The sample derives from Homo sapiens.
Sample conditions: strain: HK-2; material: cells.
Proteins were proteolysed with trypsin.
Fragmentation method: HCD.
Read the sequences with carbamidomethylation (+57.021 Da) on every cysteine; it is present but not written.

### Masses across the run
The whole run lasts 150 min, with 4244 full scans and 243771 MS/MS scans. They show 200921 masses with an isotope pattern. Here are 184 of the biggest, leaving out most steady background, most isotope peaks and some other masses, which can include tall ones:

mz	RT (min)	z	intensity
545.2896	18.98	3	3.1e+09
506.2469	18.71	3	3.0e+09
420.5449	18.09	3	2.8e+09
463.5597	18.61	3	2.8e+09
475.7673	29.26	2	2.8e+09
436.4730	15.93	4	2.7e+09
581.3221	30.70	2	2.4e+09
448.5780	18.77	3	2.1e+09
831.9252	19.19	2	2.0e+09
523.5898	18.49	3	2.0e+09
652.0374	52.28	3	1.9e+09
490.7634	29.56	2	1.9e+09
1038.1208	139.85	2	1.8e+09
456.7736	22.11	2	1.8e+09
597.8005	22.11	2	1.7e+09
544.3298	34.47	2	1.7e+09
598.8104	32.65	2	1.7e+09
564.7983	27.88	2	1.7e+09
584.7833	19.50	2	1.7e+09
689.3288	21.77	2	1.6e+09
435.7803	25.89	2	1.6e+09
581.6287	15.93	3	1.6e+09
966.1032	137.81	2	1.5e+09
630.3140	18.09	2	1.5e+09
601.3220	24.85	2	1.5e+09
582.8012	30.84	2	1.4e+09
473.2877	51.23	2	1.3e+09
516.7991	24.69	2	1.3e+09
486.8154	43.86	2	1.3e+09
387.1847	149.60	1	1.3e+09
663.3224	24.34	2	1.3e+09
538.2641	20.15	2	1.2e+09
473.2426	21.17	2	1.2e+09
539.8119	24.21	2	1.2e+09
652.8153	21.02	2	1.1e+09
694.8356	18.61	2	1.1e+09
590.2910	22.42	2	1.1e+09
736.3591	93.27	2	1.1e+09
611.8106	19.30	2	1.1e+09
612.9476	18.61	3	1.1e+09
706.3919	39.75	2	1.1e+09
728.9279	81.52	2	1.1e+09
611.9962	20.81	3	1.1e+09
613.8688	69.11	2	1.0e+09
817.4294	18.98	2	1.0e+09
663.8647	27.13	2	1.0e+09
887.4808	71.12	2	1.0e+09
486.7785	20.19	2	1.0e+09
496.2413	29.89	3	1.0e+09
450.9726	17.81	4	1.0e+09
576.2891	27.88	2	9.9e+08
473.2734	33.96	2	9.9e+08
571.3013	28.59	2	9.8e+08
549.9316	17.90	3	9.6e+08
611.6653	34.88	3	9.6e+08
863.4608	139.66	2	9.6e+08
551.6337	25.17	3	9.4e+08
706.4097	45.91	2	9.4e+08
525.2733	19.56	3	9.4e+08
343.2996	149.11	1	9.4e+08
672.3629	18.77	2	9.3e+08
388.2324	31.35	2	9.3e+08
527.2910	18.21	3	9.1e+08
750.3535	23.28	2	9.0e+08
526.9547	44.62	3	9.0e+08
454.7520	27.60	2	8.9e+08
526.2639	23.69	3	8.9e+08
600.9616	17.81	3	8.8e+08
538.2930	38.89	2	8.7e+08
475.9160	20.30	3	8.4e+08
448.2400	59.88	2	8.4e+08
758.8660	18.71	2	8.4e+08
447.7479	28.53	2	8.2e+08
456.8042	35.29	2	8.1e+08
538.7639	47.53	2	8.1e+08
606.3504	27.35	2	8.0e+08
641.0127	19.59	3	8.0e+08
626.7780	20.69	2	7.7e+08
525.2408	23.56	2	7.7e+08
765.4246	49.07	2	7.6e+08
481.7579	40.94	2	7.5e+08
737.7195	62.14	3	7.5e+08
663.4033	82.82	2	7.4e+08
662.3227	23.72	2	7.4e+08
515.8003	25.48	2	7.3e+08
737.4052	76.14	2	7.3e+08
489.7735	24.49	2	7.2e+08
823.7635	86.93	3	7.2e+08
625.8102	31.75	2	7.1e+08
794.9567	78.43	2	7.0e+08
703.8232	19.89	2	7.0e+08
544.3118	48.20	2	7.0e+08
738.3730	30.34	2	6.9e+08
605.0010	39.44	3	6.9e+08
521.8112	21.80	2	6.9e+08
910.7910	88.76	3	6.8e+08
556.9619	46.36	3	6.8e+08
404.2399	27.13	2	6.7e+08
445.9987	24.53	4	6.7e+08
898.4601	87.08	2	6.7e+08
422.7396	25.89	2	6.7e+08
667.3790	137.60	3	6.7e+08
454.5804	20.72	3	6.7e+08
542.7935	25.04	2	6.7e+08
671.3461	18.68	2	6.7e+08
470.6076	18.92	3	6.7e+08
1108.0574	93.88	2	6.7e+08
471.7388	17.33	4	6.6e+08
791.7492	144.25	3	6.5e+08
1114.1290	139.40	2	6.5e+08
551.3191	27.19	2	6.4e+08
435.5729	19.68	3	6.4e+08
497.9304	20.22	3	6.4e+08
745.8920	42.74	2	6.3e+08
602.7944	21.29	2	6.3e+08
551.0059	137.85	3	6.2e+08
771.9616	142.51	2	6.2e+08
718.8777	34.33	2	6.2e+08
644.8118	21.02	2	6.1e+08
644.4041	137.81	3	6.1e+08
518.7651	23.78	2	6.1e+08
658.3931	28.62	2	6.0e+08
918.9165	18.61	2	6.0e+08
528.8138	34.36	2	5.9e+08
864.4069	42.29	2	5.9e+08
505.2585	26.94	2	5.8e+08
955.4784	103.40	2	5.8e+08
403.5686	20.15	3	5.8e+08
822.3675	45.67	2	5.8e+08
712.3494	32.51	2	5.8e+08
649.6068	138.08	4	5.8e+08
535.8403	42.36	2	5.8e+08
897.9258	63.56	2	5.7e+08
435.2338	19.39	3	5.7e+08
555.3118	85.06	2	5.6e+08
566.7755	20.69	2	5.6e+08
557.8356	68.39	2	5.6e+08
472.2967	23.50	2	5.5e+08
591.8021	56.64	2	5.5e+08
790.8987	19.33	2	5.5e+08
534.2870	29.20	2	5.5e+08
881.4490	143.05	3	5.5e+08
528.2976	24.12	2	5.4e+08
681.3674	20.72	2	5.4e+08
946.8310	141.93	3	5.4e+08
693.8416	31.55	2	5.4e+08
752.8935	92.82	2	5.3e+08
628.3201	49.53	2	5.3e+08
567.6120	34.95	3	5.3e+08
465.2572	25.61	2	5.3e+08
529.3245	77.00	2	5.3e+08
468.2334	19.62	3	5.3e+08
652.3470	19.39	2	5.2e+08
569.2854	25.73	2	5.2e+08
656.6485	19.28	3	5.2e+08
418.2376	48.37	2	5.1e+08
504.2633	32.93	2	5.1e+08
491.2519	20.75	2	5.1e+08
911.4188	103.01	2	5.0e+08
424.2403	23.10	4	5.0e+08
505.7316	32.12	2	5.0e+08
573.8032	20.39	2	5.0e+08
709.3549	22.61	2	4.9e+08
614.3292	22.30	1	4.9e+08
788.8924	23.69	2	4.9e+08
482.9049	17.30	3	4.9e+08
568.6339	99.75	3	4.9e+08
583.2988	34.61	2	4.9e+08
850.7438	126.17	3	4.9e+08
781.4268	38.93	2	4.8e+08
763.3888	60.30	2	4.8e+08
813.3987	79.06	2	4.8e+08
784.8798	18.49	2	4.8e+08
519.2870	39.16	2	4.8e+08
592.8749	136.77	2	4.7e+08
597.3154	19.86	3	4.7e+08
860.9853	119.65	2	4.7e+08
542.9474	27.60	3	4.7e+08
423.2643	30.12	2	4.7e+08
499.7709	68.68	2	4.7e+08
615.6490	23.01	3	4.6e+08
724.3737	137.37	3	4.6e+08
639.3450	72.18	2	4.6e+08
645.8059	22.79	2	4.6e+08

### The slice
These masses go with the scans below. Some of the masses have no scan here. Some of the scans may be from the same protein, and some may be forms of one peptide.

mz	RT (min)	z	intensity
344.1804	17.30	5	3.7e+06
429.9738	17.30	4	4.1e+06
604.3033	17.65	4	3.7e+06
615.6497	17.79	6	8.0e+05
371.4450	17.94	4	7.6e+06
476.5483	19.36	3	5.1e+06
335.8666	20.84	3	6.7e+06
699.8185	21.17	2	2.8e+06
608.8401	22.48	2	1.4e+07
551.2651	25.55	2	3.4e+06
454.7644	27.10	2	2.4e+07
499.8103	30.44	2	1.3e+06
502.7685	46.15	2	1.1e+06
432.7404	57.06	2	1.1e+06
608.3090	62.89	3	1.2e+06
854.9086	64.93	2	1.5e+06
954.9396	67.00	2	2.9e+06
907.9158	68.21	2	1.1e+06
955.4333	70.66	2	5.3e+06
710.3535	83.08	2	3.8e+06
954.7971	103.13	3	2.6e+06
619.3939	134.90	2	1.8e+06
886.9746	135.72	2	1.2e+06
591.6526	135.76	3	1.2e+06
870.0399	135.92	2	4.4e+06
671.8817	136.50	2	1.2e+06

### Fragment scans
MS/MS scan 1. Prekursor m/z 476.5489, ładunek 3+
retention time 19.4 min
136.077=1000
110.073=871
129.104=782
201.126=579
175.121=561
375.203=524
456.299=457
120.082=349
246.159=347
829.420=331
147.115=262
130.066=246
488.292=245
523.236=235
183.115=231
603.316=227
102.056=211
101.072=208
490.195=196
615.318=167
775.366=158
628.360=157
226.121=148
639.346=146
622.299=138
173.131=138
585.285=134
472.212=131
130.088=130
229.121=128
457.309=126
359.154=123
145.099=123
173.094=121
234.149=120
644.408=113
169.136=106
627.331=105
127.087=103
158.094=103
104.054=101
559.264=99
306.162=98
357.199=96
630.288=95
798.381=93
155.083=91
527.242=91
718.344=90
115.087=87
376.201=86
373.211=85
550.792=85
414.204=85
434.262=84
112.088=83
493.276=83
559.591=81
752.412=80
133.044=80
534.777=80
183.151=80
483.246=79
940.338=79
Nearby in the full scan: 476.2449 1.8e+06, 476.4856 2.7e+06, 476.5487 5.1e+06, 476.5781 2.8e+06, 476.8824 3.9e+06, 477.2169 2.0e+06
Annotated peaks:
- 175.12: y1
- 246.16: y2
- 375.20: y3
- 488.29: y4
- 603.32: y5
- 718.34: y6
- 775.37: y7
- 490.20: b4
- 940.34: b8
- 158.09: y1-NH3
- 226.12: b2-H2O
- 102.06: Imm-E
- 104.05: Imm-M
- 112.09: Imm-R-NH3
- 136.08: Imm-Y
Plausible peptides: {"DKDMYGDDLEAR": "near certain, 99%"}
Protein: SNW domain-containing protein 1 (SNW1, Q13573)

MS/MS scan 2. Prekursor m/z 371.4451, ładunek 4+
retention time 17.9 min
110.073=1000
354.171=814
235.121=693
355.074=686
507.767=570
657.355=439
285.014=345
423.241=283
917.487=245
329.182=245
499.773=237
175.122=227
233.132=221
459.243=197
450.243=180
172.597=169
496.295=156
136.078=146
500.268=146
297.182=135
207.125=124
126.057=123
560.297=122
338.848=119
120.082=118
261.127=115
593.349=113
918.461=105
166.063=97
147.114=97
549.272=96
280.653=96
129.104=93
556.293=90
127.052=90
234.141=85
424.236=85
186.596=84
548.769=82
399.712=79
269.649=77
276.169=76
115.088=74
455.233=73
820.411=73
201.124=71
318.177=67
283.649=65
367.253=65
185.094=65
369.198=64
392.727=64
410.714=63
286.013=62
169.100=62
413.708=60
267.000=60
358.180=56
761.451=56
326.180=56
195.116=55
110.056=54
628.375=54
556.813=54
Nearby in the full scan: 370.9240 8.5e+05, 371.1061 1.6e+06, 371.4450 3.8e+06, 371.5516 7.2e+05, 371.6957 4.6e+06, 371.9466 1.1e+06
Annotated peaks:
- 175.12: y1
- 276.17: y2
- 423.24: y3
- 560.30: y4
- 280.65: y4 2+
- 657.36: y5
- 329.18: y5 2+
- 820.41: y6
- 410.71: y6 2+
- 917.49: y7
- 459.24: y7 2+
- 507.77: y8 2+
- 338.85: y8 3+
- 556.29: y9 2+
- 235.12: b2
- 186.60: b3 2+
- 283.65: b5 2+
- 413.71: b7 2+
- 450.24: y7-H2O 2+
- 354.17: b3-H2O
- 207.13: a2
- 195.12: int(PP)
- 233.13: int(PY-CO)
- 261.13: int(PY)
- 358.18: int(PPY)
- 455.23: int(PPPY)
- 110.07: Imm-H
- 120.08: Imm-F
- 136.08: Imm-Y
Plausible peptides: {"HPHPPPYPHFTR": "near certain, 99%"}
Protein: Scaffold attachment factor B2 (SAFB2, Q14151)

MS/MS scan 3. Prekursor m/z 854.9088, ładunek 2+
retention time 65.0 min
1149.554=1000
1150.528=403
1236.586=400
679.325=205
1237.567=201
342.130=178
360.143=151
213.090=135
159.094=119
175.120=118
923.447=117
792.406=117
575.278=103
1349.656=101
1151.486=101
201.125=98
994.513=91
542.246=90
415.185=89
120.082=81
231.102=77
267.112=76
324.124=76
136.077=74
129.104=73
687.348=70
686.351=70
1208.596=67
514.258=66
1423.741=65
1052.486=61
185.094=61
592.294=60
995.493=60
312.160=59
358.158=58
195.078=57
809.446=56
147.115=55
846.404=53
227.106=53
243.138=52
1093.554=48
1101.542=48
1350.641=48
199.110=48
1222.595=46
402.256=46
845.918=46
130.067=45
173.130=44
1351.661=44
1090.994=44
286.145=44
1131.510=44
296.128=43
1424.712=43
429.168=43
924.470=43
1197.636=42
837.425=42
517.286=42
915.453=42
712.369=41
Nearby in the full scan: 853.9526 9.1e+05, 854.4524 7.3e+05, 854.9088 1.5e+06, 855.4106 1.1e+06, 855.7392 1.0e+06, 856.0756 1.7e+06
Annotated peaks:
- 175.12: y1
- 592.29: y5
- 679.33: y6
- 792.41: y7
- 923.45: y8
- 1052.49: y9
- 1149.55: y10
- 575.28: y10 2+
- 1236.59: y11
- 1349.66: y12
- 231.10: b2
- 360.14: b3
- 1131.51: y10-H2O
- 213.09: b2-H2O
- 342.13: b3-H2O
- 542.25: b5-H2O
- 846.40: p-NH3 2+
- 173.13: int(LS-CO)
- 185.09: int(SP)
- 199.11: int(PE-CO)
- 201.13: int(LS)
- 227.11: int(PE)
- 243.14: int(EL)
- 159.09: Imm-W
Plausible peptides: {"ETELSPEMISSGSWR": "near certain, 99%"}
Protein: Phenylalanine--tRNA ligase alpha subunit (FARSA, Q9Y285)

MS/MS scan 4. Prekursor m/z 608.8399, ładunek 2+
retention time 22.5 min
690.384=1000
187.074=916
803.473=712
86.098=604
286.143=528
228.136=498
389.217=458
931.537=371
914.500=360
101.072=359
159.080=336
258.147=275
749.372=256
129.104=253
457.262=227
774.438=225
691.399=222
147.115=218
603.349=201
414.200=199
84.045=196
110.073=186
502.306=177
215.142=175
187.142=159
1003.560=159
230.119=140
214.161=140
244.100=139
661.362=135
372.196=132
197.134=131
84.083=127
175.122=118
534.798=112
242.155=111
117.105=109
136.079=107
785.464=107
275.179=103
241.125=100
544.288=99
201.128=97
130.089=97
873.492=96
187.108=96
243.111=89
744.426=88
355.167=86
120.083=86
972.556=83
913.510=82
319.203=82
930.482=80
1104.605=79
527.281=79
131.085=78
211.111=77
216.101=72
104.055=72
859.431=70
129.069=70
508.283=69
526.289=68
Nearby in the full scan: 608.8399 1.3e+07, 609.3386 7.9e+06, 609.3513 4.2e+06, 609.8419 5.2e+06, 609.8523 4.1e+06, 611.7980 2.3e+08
Annotated peaks:
- 175.12: y1
- 389.22: y3
- 502.31: y4
- 690.38: y6
- 803.47: y7
- 187.07: b2
- 414.20: b4
- 527.28: b5
- 372.20: y3-NH3
- 785.46: y7-H2O
- 159.08: a2
- 84.05: Imm-E-H2O
- 86.10: Imm-L/I
Plausible peptides: {"GEINITSIVDR": "near certain, 98%"}
Protein: Desmoglein-1 (DSG1, Q02413), a common contaminant

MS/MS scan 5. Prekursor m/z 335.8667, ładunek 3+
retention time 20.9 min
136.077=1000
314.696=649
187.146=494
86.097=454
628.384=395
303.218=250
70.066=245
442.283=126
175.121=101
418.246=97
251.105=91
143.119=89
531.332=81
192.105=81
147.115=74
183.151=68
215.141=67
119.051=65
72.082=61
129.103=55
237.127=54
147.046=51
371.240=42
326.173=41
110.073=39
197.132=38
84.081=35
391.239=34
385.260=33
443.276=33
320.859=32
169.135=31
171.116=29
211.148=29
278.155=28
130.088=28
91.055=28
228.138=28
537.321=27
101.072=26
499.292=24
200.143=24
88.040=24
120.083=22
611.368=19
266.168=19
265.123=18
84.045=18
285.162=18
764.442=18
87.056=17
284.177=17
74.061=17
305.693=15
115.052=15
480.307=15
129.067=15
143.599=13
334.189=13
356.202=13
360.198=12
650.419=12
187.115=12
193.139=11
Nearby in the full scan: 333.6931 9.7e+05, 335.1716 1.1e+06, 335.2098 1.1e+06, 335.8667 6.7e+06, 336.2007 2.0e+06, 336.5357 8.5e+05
Annotated peaks:
- 175.12: y1
- 303.22: y2
- 418.25: y3
- 531.33: y4
- 266.17: y4 2+
- 628.38: y5
- 314.70: y5 2+
- 371.24: y6 2+
- 265.12: b2
- 143.60: y2-NH3 2+
- 611.37: y5-NH3
- 305.69: y5-H2O 2+
- 360.20: b3-H2O
- 237.13: a2
- 183.15: int(IP-CO)
- 187.15: int(TI-CO)
- 197.13: int(TI-H2O)
- 211.15: int(IP)
- 215.14: int(TI)
- 326.17: int(PLD)
- 70.07: Imm-P
- 74.06: Imm-T
- 84.08: Imm-K-NH3
- 86.10: Imm-L/I
- 88.04: Imm-D
- 136.08: Imm-Y
Plausible peptides: {"YTIPLDKR": "near certain, 99%"}
Protein: SNW domain-containing protein 1 (SNW1, Q13573)

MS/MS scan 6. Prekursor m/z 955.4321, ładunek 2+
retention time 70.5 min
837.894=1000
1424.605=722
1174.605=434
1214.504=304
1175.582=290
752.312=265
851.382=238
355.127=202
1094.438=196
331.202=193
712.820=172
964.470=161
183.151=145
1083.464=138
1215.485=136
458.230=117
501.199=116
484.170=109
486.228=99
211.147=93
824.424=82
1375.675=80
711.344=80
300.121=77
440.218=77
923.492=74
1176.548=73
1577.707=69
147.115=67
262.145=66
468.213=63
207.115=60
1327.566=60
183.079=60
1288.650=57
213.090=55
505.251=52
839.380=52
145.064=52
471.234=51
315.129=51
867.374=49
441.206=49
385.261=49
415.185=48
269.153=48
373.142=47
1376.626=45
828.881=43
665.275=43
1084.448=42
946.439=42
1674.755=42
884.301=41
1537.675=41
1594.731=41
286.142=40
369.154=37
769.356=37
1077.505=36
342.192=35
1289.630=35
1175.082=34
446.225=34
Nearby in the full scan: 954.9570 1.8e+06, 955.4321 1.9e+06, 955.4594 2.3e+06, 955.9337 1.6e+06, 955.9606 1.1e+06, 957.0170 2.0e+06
Annotated peaks:
- 147.12: y1
- 331.20: y3
- 446.23: y4
- 867.37: y7
- 1083.46: y9
- 1214.50: y10
- 1327.57: y11
- 1424.61: y12
- 712.82: y12 2+
- 1537.68: y13
- 769.36: y13 2+
- 1594.73: y14
- 373.14: b4
- 486.23: b5
- 1577.71: y14-NH3
- 183.08: b2-H2O
- 355.13: b4-H2O
- 468.21: b5-H2O
- 458.23: a5
- 946.44: p-H2O 2+
- 286.14: int(N(+0.98)GL)
- 300.12: int(DPS)
- 471.23: int(PIME)
Plausible peptides: {"EAN(+0.98)GLPIMESNCFDPSK": "near certain, 98%"}
Protein: NADH dehydrogenase [ubiquinone] 1 beta subcomplex subunit 11, mitochondrial (NDUFB11, Q9NX14)

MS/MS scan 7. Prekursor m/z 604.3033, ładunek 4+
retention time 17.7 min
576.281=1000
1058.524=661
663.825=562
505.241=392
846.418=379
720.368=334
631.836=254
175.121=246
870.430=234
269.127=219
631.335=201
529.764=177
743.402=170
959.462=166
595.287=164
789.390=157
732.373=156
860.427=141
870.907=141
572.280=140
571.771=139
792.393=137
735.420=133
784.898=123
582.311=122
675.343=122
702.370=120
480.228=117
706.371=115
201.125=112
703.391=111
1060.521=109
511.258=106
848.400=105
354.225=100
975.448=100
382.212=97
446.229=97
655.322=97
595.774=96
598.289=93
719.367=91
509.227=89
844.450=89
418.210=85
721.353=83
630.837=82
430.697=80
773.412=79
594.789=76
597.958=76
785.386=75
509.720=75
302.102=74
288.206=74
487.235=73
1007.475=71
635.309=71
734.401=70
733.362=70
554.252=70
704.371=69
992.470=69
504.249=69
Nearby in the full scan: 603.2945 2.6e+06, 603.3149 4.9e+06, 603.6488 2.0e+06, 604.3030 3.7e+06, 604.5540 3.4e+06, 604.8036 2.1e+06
Annotated peaks:
- 175.12: y1
- 418.21: y3
- 505.24: y4
- 576.28: y5
- 675.34: y6
- 732.37: y7
- 789.39: y8
- 846.42: y9
- 975.45: y10
- 655.32: y21 3+
- 430.70: b9 2+
- 959.46: b10
- 480.23: b10 2+
- 1058.52: b11
- 529.76: b11 2+
- 635.31: b14 2+
- 663.83: b15 2+
- 720.37: b16 2+
- 784.90: b17 2+
- 870.43: b20 2+
- 487.24: y4-H2O
- 719.37: y16-H2O 2+
- 598.29: b13-NH3 2+
- 269.13: int(PGGG)
- 382.21: int(PGGGL)
- 511.26: int(PGGGLE)
Plausible peptides: {"AQGGHSQGHVVPGGGLEGGGVASQDR": "near certain, 99%"}
Protein: Scaffold attachment factor B2 (SAFB2, Q14151)

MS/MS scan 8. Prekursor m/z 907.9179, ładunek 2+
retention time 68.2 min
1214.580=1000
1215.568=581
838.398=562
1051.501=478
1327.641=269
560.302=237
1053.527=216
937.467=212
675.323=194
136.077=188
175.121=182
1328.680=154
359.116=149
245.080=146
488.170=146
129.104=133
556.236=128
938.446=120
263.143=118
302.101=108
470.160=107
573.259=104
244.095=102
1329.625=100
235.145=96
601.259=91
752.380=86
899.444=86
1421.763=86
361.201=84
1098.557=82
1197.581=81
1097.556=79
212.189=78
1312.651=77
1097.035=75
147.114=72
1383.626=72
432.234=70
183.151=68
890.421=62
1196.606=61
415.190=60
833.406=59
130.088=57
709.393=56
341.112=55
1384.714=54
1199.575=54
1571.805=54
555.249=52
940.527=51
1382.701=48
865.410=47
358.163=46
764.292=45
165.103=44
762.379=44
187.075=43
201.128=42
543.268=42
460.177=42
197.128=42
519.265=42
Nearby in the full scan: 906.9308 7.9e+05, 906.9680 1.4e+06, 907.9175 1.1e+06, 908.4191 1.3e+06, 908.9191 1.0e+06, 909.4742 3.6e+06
Annotated peaks:
- 175.12: y1
- 361.20: y2
- 432.23: y3
- 560.30: y4
- 675.32: y5
- 838.40: y6
- 937.47: y7
- 1051.50: y8
- 1214.58: y9
- 1327.64: y10
- 244.10: b3
- 359.12: b4
- 488.17: b5
- 601.26: b6
- 543.27: y4-NH3
- 341.11: b4-H2O
- 470.16: b5-H2O
- 573.26: a6
- 235.15: int(VY-CO)
- 245.08: int(ED)
- 263.14: int(VY)
- 302.10: int(GED)
- 358.16: int(DEI)
- 136.08: Imm-Y
Plausible peptides: {"GGEDEIYNVYDQAWR": "near certain, 99%"}
Protein: SNW domain-containing protein 1 (SNW1, Q13573)

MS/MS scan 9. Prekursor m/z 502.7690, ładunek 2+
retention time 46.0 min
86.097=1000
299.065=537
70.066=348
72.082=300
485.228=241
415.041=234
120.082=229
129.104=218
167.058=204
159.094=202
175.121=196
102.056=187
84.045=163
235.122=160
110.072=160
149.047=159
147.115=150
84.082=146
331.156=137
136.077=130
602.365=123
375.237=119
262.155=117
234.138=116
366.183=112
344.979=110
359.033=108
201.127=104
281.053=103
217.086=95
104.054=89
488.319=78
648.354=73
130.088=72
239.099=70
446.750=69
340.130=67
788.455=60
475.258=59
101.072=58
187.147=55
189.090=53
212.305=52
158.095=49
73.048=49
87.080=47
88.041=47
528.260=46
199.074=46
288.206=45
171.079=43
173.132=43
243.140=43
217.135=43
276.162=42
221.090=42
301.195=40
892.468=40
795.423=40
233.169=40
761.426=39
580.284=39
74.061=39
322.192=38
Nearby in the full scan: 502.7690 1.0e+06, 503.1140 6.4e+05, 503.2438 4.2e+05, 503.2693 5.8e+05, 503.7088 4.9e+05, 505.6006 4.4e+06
Annotated peaks:
- 175.12: y1
- 262.16: y2
- 375.24: y3
- 488.32: y4
- 602.37: y5
- 788.46: y6
- 217.09: b2
- 158.10: y1-NH3
- 199.07: b2-H2O
- 102.06: a1
- 189.09: a2
- 84.05: Imm-E-H2O
- 86.10: Imm-L/I
- 159.09: Imm-W
Plausible peptides: {"ESWNLLSR": "very likely, 90%"}
Protein: Glycerol-3-phosphate acyltransferase 4 (GPAT4, Q86UL3)

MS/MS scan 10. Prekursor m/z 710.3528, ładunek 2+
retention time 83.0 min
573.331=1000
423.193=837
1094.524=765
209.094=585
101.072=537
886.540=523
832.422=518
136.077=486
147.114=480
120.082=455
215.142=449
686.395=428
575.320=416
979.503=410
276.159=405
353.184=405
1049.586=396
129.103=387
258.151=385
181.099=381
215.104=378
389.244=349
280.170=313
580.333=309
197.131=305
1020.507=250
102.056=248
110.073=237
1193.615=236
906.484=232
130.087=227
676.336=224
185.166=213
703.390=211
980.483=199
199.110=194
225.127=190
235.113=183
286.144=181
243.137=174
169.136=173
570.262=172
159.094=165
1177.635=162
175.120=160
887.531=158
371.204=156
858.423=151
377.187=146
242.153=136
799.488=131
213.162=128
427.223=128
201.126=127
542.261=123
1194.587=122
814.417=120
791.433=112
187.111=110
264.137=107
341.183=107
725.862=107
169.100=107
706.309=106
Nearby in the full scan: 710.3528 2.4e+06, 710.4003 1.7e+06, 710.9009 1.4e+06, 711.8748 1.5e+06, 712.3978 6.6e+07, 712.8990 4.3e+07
Annotated peaks:
- 147.11: y1
- 276.16: y2
- 389.24: y3
- 575.32: y4
- 703.39: y5
- 832.42: y6
- 979.50: y7
- 1094.52: y8
- 1193.62: y9
- 129.10: y1-H2O
- 130.09: y1-NH3
- 258.15: y2-H2O
- 814.42: y6-H2O
- 209.09: b2-H2O
- 423.19: b4-H2O
- 570.26: b5-H2O
- 102.06: a1
- 199.11: a2
- 101.07: Imm-Q
- 120.08: Imm-F
- 159.09: Imm-W
Plausible peptides: {"EPVDFEQWIEK": "near certain, 99%"}
Protein: Intraflagellar transport protein 25 homolog (IFT25, Q9Y547)

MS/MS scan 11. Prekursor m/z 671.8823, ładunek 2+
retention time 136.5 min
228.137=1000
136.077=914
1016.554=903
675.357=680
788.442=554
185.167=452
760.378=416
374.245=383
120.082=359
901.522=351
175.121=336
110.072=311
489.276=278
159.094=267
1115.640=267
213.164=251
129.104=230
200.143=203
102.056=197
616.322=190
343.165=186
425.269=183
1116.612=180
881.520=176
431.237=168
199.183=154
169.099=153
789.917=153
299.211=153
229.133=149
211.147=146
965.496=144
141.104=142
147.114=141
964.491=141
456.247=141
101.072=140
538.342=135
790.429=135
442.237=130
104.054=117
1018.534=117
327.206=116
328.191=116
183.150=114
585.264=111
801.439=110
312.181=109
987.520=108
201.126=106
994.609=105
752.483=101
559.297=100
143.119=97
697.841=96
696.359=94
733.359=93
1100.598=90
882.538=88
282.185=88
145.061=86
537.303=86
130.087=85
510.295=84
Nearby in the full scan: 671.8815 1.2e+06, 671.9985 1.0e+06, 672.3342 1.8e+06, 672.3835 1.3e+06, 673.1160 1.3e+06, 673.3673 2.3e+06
Annotated peaks:
- 147.11: y1
- 374.25: y4
- 489.28: y5
- 675.36: y6
- 788.44: y7
- 901.52: y8
- 1016.55: y9
- 1115.64: y10
- 228.14: b3
- 327.21: b4
- 442.24: b5
- 129.10: y1-H2O
- 130.09: y1-NH3
- 299.21: y3-H2O
- 537.30: b6-H2O
- 200.14: a3
- 328.19: int(LVD)
- 343.17: int(DGGL)
- 159.09: Imm-W
Plausible peptides: {"GGLVDLLWDGGLK": "near certain, 99%"}
Protein: Glycerol-3-phosphate acyltransferase 4 (GPAT4, Q86UL3)

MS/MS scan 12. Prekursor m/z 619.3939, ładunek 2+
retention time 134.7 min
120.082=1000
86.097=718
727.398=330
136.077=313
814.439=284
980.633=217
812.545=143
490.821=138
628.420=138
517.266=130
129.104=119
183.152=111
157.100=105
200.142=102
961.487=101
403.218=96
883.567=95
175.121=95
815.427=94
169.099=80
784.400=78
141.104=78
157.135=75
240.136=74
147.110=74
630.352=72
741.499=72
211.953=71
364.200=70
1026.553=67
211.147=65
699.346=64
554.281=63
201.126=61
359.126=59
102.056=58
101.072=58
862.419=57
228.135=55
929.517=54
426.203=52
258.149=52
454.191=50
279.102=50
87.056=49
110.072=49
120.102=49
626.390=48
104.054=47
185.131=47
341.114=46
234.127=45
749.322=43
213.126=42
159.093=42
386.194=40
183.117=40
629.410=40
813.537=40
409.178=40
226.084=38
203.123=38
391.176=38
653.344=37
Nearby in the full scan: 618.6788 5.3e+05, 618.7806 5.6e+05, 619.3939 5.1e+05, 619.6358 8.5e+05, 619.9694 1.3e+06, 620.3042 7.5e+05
Annotated peaks:
- 175.12: y1
- 628.42: y5
- 741.50: y6
- 812.55: y7
- 883.57: y8
- 980.63: y9
- 490.82: y9 2+
- 157.10: b2
- 258.15: b3
- 240.14: b3-H2O
- 129.10: a2
- 86.10: Imm-L/I
- 87.06: Imm-N
Plausible peptides: {"GVTPAAIINLLR": "near certain, 99%"}
Protein: 5-taurinomethyluridine-[tRNA] synthase subunit MTO1, mitochondrial (MTO1, Q9Y2Z2)

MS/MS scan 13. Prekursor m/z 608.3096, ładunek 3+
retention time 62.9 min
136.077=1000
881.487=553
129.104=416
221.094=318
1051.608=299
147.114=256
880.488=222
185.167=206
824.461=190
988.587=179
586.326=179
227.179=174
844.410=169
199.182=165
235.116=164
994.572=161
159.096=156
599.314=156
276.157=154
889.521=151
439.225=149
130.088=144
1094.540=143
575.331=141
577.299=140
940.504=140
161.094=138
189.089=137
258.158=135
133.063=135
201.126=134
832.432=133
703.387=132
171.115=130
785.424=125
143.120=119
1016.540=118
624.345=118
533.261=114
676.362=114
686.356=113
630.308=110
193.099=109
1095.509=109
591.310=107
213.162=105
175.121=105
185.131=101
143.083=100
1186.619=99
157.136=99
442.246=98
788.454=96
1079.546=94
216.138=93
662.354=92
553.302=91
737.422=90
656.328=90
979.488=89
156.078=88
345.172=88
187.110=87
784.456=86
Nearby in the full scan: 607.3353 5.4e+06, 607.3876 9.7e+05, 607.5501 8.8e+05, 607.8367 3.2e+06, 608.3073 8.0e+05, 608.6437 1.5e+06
Relative to scan 10, this peptide measures about 403.22 Da heavier. Recurring here: that scan's y1, y2, y4, y5, y6, y7 and y8.
Annotated peaks:
- 147.11: y1
- 276.16: y2
- 575.33: y4
- 703.39: y5
- 832.43: y6
- 979.49: y7
- 1094.54: y8
- 189.09: b2
- 533.26: b5
- 630.31: b6
- 844.41: b8
- 129.10: y1-H2O
- 130.09: y1-NH3
- 686.36: y5-NH3
- 161.09: a2
Plausible peptides: {"STSKEPVDFEQWIEK": "near certain, 99%"}
Protein: Intraflagellar transport protein 25 homolog (IFT25, Q9Y547)

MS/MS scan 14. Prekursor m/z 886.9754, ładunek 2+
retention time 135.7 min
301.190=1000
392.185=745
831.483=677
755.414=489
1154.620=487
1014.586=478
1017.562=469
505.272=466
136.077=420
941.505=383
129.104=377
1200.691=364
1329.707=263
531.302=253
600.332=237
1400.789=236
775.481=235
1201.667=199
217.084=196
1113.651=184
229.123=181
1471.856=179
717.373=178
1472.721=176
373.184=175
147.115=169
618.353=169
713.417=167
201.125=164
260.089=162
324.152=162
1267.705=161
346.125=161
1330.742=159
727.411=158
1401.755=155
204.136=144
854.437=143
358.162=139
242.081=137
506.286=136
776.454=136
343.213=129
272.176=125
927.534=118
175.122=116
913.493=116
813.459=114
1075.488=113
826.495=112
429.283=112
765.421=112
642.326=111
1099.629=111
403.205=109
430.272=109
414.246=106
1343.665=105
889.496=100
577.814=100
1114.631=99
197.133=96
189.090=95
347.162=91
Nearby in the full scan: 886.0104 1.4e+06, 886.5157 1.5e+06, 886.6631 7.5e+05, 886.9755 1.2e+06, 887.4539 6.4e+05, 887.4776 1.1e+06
Annotated peaks:
- 175.12: y1
- 272.18: y2
- 343.21: y3
- 414.25: y4
- 600.33: y5
- 713.42: y6
- 826.50: y7
- 927.53: y8
- 1014.59: y9
- 1113.65: y10
- 1200.69: y11
- 1329.71: y12
- 1400.79: y13
- 260.09: b3
- 242.08: b3-H2O
Plausible peptides: {"DSGLAESVSTLIWAAPR": "near certain, 99%"}
Protein: IST1 homolog (IST1, P53990)

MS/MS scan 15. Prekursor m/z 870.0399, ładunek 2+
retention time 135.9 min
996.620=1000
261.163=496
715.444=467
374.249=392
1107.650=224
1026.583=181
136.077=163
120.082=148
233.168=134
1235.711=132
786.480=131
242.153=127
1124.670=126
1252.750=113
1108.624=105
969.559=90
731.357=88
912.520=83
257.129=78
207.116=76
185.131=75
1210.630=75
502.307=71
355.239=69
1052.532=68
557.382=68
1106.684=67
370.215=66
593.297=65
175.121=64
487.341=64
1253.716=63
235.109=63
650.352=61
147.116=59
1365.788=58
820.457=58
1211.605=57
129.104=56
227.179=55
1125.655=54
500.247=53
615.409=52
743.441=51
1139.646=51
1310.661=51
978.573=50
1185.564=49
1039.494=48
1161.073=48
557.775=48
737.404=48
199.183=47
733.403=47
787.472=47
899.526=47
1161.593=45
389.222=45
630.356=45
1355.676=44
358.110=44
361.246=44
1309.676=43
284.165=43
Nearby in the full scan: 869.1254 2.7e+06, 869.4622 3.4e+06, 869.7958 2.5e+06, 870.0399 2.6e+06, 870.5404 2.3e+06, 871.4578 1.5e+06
Annotated peaks:
- 147.12: y1
- 361.25: y3
- 715.44: y7
- 786.48: y8
- 996.62: y10
- 1124.67: y11
- 1252.75: y12
- 1365.79: y13
- 261.16: b2
- 374.25: b3
- 487.34: b4
- 743.44: b6
- 129.10: y1-H2O
- 1106.68: y11-H2O
- 1107.65: y11-NH3
- 1235.71: y12-NH3
- 233.17: a2
- 185.13: int(LA)
- 199.18: int(LL-CO)
- 227.18: int(LL)
- 242.15: int(LQ)
- 257.13: int(QQ)
- 355.24: int(LLQ)
- 370.22: int(LQQ)
- 502.31: int(FLLQ)
- 120.08: Imm-F
Plausible peptides: {"LFLLQQPLAPSGLTLK": "near certain, 99%"}
Protein: Rhomboid domain-containing protein 2 (RHBDD2, Q6NTF9)

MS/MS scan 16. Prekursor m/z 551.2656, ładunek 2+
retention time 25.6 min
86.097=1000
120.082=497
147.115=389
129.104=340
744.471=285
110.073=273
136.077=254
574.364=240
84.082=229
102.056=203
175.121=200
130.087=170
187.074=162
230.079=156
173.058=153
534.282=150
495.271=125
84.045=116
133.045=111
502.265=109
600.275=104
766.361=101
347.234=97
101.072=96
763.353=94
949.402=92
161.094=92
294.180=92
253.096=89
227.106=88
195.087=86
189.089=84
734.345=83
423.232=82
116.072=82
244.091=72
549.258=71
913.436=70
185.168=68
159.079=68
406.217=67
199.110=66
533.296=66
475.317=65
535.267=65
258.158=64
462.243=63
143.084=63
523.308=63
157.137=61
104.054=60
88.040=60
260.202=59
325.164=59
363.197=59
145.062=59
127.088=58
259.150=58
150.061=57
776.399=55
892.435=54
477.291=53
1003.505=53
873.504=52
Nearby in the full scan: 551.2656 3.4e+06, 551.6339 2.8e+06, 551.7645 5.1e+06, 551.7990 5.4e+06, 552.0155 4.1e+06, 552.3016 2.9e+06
Annotated peaks:
- 147.12: y1
- 406.22: y3
- 766.36: y6
- 913.44: y7
- 189.09: b2
- 129.10: y1-H2O
- 130.09: y1-NH3
- 161.09: a2
- 84.05: Imm-Q-NH3
- 84.08: Imm-K-NH3
- 86.10: Imm-L/I
- 101.07: Imm-Q
- 104.05: Imm-M
- 120.08: Imm-F
- 133.05: Imm-C(cam)
Plausible peptides: {"STFSCIMQK": "toss-up, 55%"}
Protein: Hyaluronan synthase 3 (HAS3, O00219), if the peptide is right

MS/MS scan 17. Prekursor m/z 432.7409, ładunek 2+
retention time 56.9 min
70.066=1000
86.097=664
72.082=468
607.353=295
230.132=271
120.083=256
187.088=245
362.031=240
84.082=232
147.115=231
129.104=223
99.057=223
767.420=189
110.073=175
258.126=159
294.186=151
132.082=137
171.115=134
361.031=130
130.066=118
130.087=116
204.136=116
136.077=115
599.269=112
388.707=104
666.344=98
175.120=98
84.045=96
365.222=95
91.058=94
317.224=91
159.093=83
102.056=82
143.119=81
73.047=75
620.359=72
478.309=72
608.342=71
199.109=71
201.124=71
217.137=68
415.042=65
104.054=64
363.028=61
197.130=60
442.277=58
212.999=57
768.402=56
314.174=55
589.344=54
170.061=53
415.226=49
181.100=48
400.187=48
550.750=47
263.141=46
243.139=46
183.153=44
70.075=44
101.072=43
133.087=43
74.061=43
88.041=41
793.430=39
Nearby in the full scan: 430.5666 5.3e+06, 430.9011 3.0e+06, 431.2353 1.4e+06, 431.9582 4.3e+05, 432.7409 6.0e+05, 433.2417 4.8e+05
Annotated peaks:
- 147.12: y1
- 294.19: y2
- 365.22: y3
- 478.31: y4
- 607.35: y5
- 793.43: y6
- 258.13: b2
- 129.10: y1-H2O
- 130.09: y1-NH3
- 589.34: y5-H2O
- 388.71: y6-NH3 2+
- 230.13: a2
- 314.17: int(ELA)
- 84.05: Imm-E-H2O
- 84.08: Imm-K-NH3
- 86.10: Imm-L/I
- 102.06: Imm-E
- 120.08: Imm-F
- 159.09: Imm-W
Plausible peptides: {"AWELAFK": "near certain, 99%"}
Protein: Multidrug resistance-associated protein 1 (ABCC1, P33527)

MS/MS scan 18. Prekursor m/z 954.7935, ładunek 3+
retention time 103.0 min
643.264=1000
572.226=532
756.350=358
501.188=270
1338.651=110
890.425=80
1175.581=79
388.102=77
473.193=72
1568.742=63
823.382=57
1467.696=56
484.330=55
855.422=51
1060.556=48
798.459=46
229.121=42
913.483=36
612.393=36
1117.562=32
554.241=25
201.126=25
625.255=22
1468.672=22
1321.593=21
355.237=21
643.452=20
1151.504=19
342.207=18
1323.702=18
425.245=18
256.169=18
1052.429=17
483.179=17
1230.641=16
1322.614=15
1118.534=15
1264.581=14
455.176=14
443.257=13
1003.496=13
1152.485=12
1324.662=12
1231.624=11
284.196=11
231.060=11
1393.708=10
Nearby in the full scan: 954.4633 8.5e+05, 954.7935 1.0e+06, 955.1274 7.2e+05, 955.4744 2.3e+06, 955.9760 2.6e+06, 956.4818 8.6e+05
Annotated peaks: nothing assigned
Plausible peptides: no reliable match

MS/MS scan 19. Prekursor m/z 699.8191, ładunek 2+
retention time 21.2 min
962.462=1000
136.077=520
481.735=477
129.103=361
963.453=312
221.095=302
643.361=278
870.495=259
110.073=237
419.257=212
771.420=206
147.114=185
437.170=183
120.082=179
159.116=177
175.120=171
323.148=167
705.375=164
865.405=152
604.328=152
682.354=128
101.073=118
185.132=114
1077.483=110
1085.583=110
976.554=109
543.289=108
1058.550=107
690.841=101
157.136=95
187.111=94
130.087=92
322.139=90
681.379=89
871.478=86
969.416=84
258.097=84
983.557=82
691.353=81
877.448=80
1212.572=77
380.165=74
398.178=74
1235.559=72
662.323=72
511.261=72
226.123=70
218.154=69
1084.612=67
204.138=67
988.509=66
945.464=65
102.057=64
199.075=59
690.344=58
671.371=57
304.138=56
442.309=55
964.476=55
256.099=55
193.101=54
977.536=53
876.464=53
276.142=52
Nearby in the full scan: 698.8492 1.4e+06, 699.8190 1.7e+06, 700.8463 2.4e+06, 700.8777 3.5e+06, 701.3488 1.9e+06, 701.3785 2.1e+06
Annotated peaks:
- 175.12: y1
- 604.33: y5
- 705.38: y6
- 865.41: y7
- 962.46: y8
- 481.74: y8 2+
- 1077.48: y9
- 1235.56: y11
- 221.10: b2
- 322.14: b3
- 437.17: b4
- 304.14: b3-H2O
- 193.10: a2
- 101.07: Imm-Q
- 120.08: Imm-F
- 136.08: Imm-Y
Plausible peptides: {"YGTDPCTGQPFR": "near certain, 99%"}
Protein: FAD synthase (FLAD1, Q8NFF5)

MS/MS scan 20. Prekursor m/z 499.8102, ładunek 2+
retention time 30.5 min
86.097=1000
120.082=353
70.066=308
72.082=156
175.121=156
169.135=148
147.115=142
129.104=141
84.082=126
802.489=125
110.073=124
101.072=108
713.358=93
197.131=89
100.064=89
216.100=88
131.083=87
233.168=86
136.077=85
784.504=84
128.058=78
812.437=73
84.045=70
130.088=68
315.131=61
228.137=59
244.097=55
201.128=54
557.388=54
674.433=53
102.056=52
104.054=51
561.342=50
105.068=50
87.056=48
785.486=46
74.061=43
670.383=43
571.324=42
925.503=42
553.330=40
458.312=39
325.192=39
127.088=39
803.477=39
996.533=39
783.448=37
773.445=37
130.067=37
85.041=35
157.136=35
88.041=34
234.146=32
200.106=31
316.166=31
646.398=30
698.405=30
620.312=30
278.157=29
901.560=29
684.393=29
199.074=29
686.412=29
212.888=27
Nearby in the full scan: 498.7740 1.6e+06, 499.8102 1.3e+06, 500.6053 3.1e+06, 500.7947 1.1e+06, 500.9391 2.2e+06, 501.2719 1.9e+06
Annotated peaks:
- 175.12: y1
- 561.34: y5
- 674.43: y6
- 802.49: y7
- 901.56: y8
- 197.13: b2
- 325.19: b3
- 169.14: a2
- 70.07: Imm-P
- 72.08: Imm-V
- 74.06: Imm-T
- 84.05: Imm-Q-NH3
- 86.10: Imm-L/I
- 101.07: Imm-Q
Plausible peptides: {"PVQLTTALR": "near certain, 99%"}
Protein: Hyaluronan synthase 3 (HAS3, O00219)

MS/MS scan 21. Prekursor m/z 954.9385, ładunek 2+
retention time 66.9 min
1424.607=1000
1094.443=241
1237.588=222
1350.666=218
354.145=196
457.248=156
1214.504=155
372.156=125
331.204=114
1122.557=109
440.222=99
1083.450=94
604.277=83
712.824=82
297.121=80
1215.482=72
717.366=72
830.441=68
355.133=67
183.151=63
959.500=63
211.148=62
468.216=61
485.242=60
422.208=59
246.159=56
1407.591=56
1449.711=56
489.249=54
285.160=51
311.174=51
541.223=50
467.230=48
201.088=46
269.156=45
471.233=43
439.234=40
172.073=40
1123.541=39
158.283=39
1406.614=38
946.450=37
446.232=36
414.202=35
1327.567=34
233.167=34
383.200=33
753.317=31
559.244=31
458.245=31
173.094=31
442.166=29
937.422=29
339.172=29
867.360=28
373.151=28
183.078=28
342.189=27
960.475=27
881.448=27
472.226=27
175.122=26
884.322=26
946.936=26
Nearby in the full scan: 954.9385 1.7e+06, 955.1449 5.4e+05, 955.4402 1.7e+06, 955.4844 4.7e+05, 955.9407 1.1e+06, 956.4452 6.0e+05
Against scan 6, the neutral mass is about 0.99 Da lighter. The peaks in common include scan 6's y3, y4, y7, y9, y10, y11, y12 and y12 2+. Moved by the same mass: that scan's b4 to 372.16, b5 to 485.24.
Annotated peaks:
- 331.20: y3
- 446.23: y4
- 753.32: y6
- 867.36: y7
- 1083.45: y9
- 1214.50: y10
- 1327.57: y11
- 1424.61: y12
- 712.82: y12 2+
- 201.09: b2
- 372.16: b4
- 485.24: b5
- 1406.61: y12-H2O
- 1407.59: y12-NH3
- 183.08: b2-H2O
- 297.12: b3-H2O
- 354.15: b4-H2O
- 355.13: b4-NH3
- 467.23: b5-H2O
- 468.22: b5-NH3
- 173.09: a2
- 457.25: a5
- 172.07: int(NG)
- 183.15: int(LP-CO)
- 211.15: int(LP)
- 285.16: int(NGL)
- 342.19: int(PIM)
- 471.23: int(PIME)
Plausible peptides: {"EANGLPIMESNCFDPSK": "near certain, 99%"}
Protein: NADH dehydrogenase [ubiquinone] 1 beta subcomplex subunit 11, mitochondrial (NDUFB11, Q9NX14)
Probable second peptide in the scan: AEDGSVIDYELIDQDAR (2+), giving y1 175.12, y2 246.16, y4 489.25, b6 559.24, y5 604.28, y7 830.44, y9 1122.56, y10 1237.59, y11 1350.67

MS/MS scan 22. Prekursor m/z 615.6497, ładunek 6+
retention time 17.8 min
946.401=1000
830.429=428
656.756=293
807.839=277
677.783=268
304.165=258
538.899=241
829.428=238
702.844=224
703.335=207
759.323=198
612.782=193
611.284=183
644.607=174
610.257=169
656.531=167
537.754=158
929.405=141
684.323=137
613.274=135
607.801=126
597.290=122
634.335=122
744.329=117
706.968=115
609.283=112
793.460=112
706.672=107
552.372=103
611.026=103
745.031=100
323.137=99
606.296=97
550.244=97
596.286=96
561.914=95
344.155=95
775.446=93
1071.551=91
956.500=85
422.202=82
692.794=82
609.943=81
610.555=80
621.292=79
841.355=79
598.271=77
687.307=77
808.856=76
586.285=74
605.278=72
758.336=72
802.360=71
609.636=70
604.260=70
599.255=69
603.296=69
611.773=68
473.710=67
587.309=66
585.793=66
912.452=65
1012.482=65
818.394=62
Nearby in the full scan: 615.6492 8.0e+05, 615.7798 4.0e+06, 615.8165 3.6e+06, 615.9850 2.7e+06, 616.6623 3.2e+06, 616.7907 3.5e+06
Annotated peaks:
- 585.79: y11 2+
- 634.34: y12 2+
- 702.84: y13 2+
- 793.46: b8
- 1071.55: y20-H2O 2+
- 775.45: b8-H2O
Plausible peptides: {"KLNPVPGSYPTQSCHPHLSPSHPVSQTQHASGQK": "toss-up, 60%"}
Protein: Rhomboid domain-containing protein 2 (RHBDD2, Q6NTF9), if the peptide is right

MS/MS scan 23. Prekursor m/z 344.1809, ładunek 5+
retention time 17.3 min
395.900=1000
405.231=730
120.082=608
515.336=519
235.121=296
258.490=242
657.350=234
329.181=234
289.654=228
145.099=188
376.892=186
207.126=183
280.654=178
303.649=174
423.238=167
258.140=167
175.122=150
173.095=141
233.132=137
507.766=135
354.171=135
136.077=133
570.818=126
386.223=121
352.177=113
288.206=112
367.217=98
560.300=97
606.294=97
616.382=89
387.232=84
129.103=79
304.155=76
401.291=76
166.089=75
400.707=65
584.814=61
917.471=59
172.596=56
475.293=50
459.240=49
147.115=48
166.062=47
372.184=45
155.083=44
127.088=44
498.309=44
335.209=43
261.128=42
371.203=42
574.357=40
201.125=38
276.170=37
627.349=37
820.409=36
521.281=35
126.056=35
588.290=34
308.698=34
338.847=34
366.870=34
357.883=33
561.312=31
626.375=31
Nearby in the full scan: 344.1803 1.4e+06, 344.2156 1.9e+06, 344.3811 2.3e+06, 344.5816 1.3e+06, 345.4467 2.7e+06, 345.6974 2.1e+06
Compared with scan 2, the neutral mass is about 234.12 Da heavier. The peaks in common include that scan's y4 2+, y5, y5 2+, y6, y7, y7 2+, y8 2+ and y8 3+. Moved by the same mass, divided by the ion's charge: that scan's b3 2+ to 303.65 (b5 2+ here), b5 2+ to 400.71 (b7 2+ here).
Annotated peaks:
- 175.12: y1
- 276.17: y2
- 423.24: y3
- 560.30: y4
- 280.65: y4 2+
- 657.35: y5
- 329.18: y5 2+
- 820.41: y6
- 917.47: y7
- 459.24: y7 2+
- 507.77: y8 2+
- 338.85: y8 3+
- 371.20: y9 3+
- 235.12: b2
- 372.18: b3
- 606.29: b5
- 303.65: b5 2+
- 352.18: b6 2+
- 400.71: b7 2+
- 354.17: b9 3+
- 405.23: y3-H2O
- 588.29: b5-H2O
- 207.13: a2
- 120.08: Imm-F
- 136.08: Imm-Y
Plausible peptides: {"HPHPHPPPYPHFTR": "near certain, 99%"}
Protein: Scaffold attachment factor B2 (SAFB2, Q14151)

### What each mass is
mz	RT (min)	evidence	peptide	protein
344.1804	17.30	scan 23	HPHPHPPPYPHFTR	SAFB2
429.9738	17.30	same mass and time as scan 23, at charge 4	HPHPHPPPYPHFTR	SAFB2
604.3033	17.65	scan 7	AQGGHSQGHVVPGGGLEGGGVASQDR	SAFB2
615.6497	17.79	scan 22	KLNPVPGSYPTQSCHPHLSPSHPVSQTQHASGQK (uncertain)	RHBDD2, if the peptide is right
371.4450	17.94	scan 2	HPHPPPYPHFTR	SAFB2
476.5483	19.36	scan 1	DKDMYGDDLEAR	SNW1
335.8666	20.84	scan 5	YTIPLDKR	SNW1
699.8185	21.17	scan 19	YGTDPCTGQPFR	FLAD1
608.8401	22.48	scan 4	GEINITSIVDR	DSG1, a contaminant
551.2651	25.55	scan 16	STFSCIMQK (uncertain)	HAS3, if the peptide is right
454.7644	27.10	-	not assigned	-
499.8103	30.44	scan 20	PVQLTTALR	HAS3
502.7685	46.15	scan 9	ESWNLLSR	GPAT4
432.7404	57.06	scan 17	AWELAFK	ABCC1
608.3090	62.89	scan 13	STSKEPVDFEQWIEK	IFT25
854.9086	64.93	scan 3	ETELSPEMISSGSWR	FARSA
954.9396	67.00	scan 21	EANGLPIMESNCFDPSK	NDUFB11
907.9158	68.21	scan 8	GGEDEIYNVYDQAWR	SNW1
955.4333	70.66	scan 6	EAN(+0.98)GLPIMESNCFDPSK	NDUFB11
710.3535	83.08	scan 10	EPVDFEQWIEK	IFT25
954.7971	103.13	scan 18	not assigned	-
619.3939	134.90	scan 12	GVTPAAIINLLR	MTO1
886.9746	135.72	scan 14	DSGLAESVSTLIWAAPR	IST1
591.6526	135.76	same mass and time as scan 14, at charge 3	DSGLAESVSTLIWAAPR	IST1
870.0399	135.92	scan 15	LFLLQQPLAPSGLTLK	RHBDD2
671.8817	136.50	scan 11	GGLVDLLWDGGLK	GPAT4

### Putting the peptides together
- Scans 1, 5 and 8: 3 peptides of SNW domain-containing protein 1 (SNW1, Q13573). These scans cover residues 260-267, 424-438 and 455-466 of its 536 residues.
- Scans 2, 7 and 23: 3 peptides of Scaffold attachment factor B2 (SAFB2, Q14151). These scans cover residues 907-932 and 938-951 of its 953 residues.
- Scans 9 and 11: 2 peptides of Glycerol-3-phosphate acyltransferase 4 (GPAT4, Q86UL3). These scans cover residues 141-148 and 414-426 of its 456 residues.
- Scans 10 and 13: 2 peptides of Intraflagellar transport protein 25 homolog (IFT25, Q9Y547). These scans cover residues 77-91 of its 144 residues.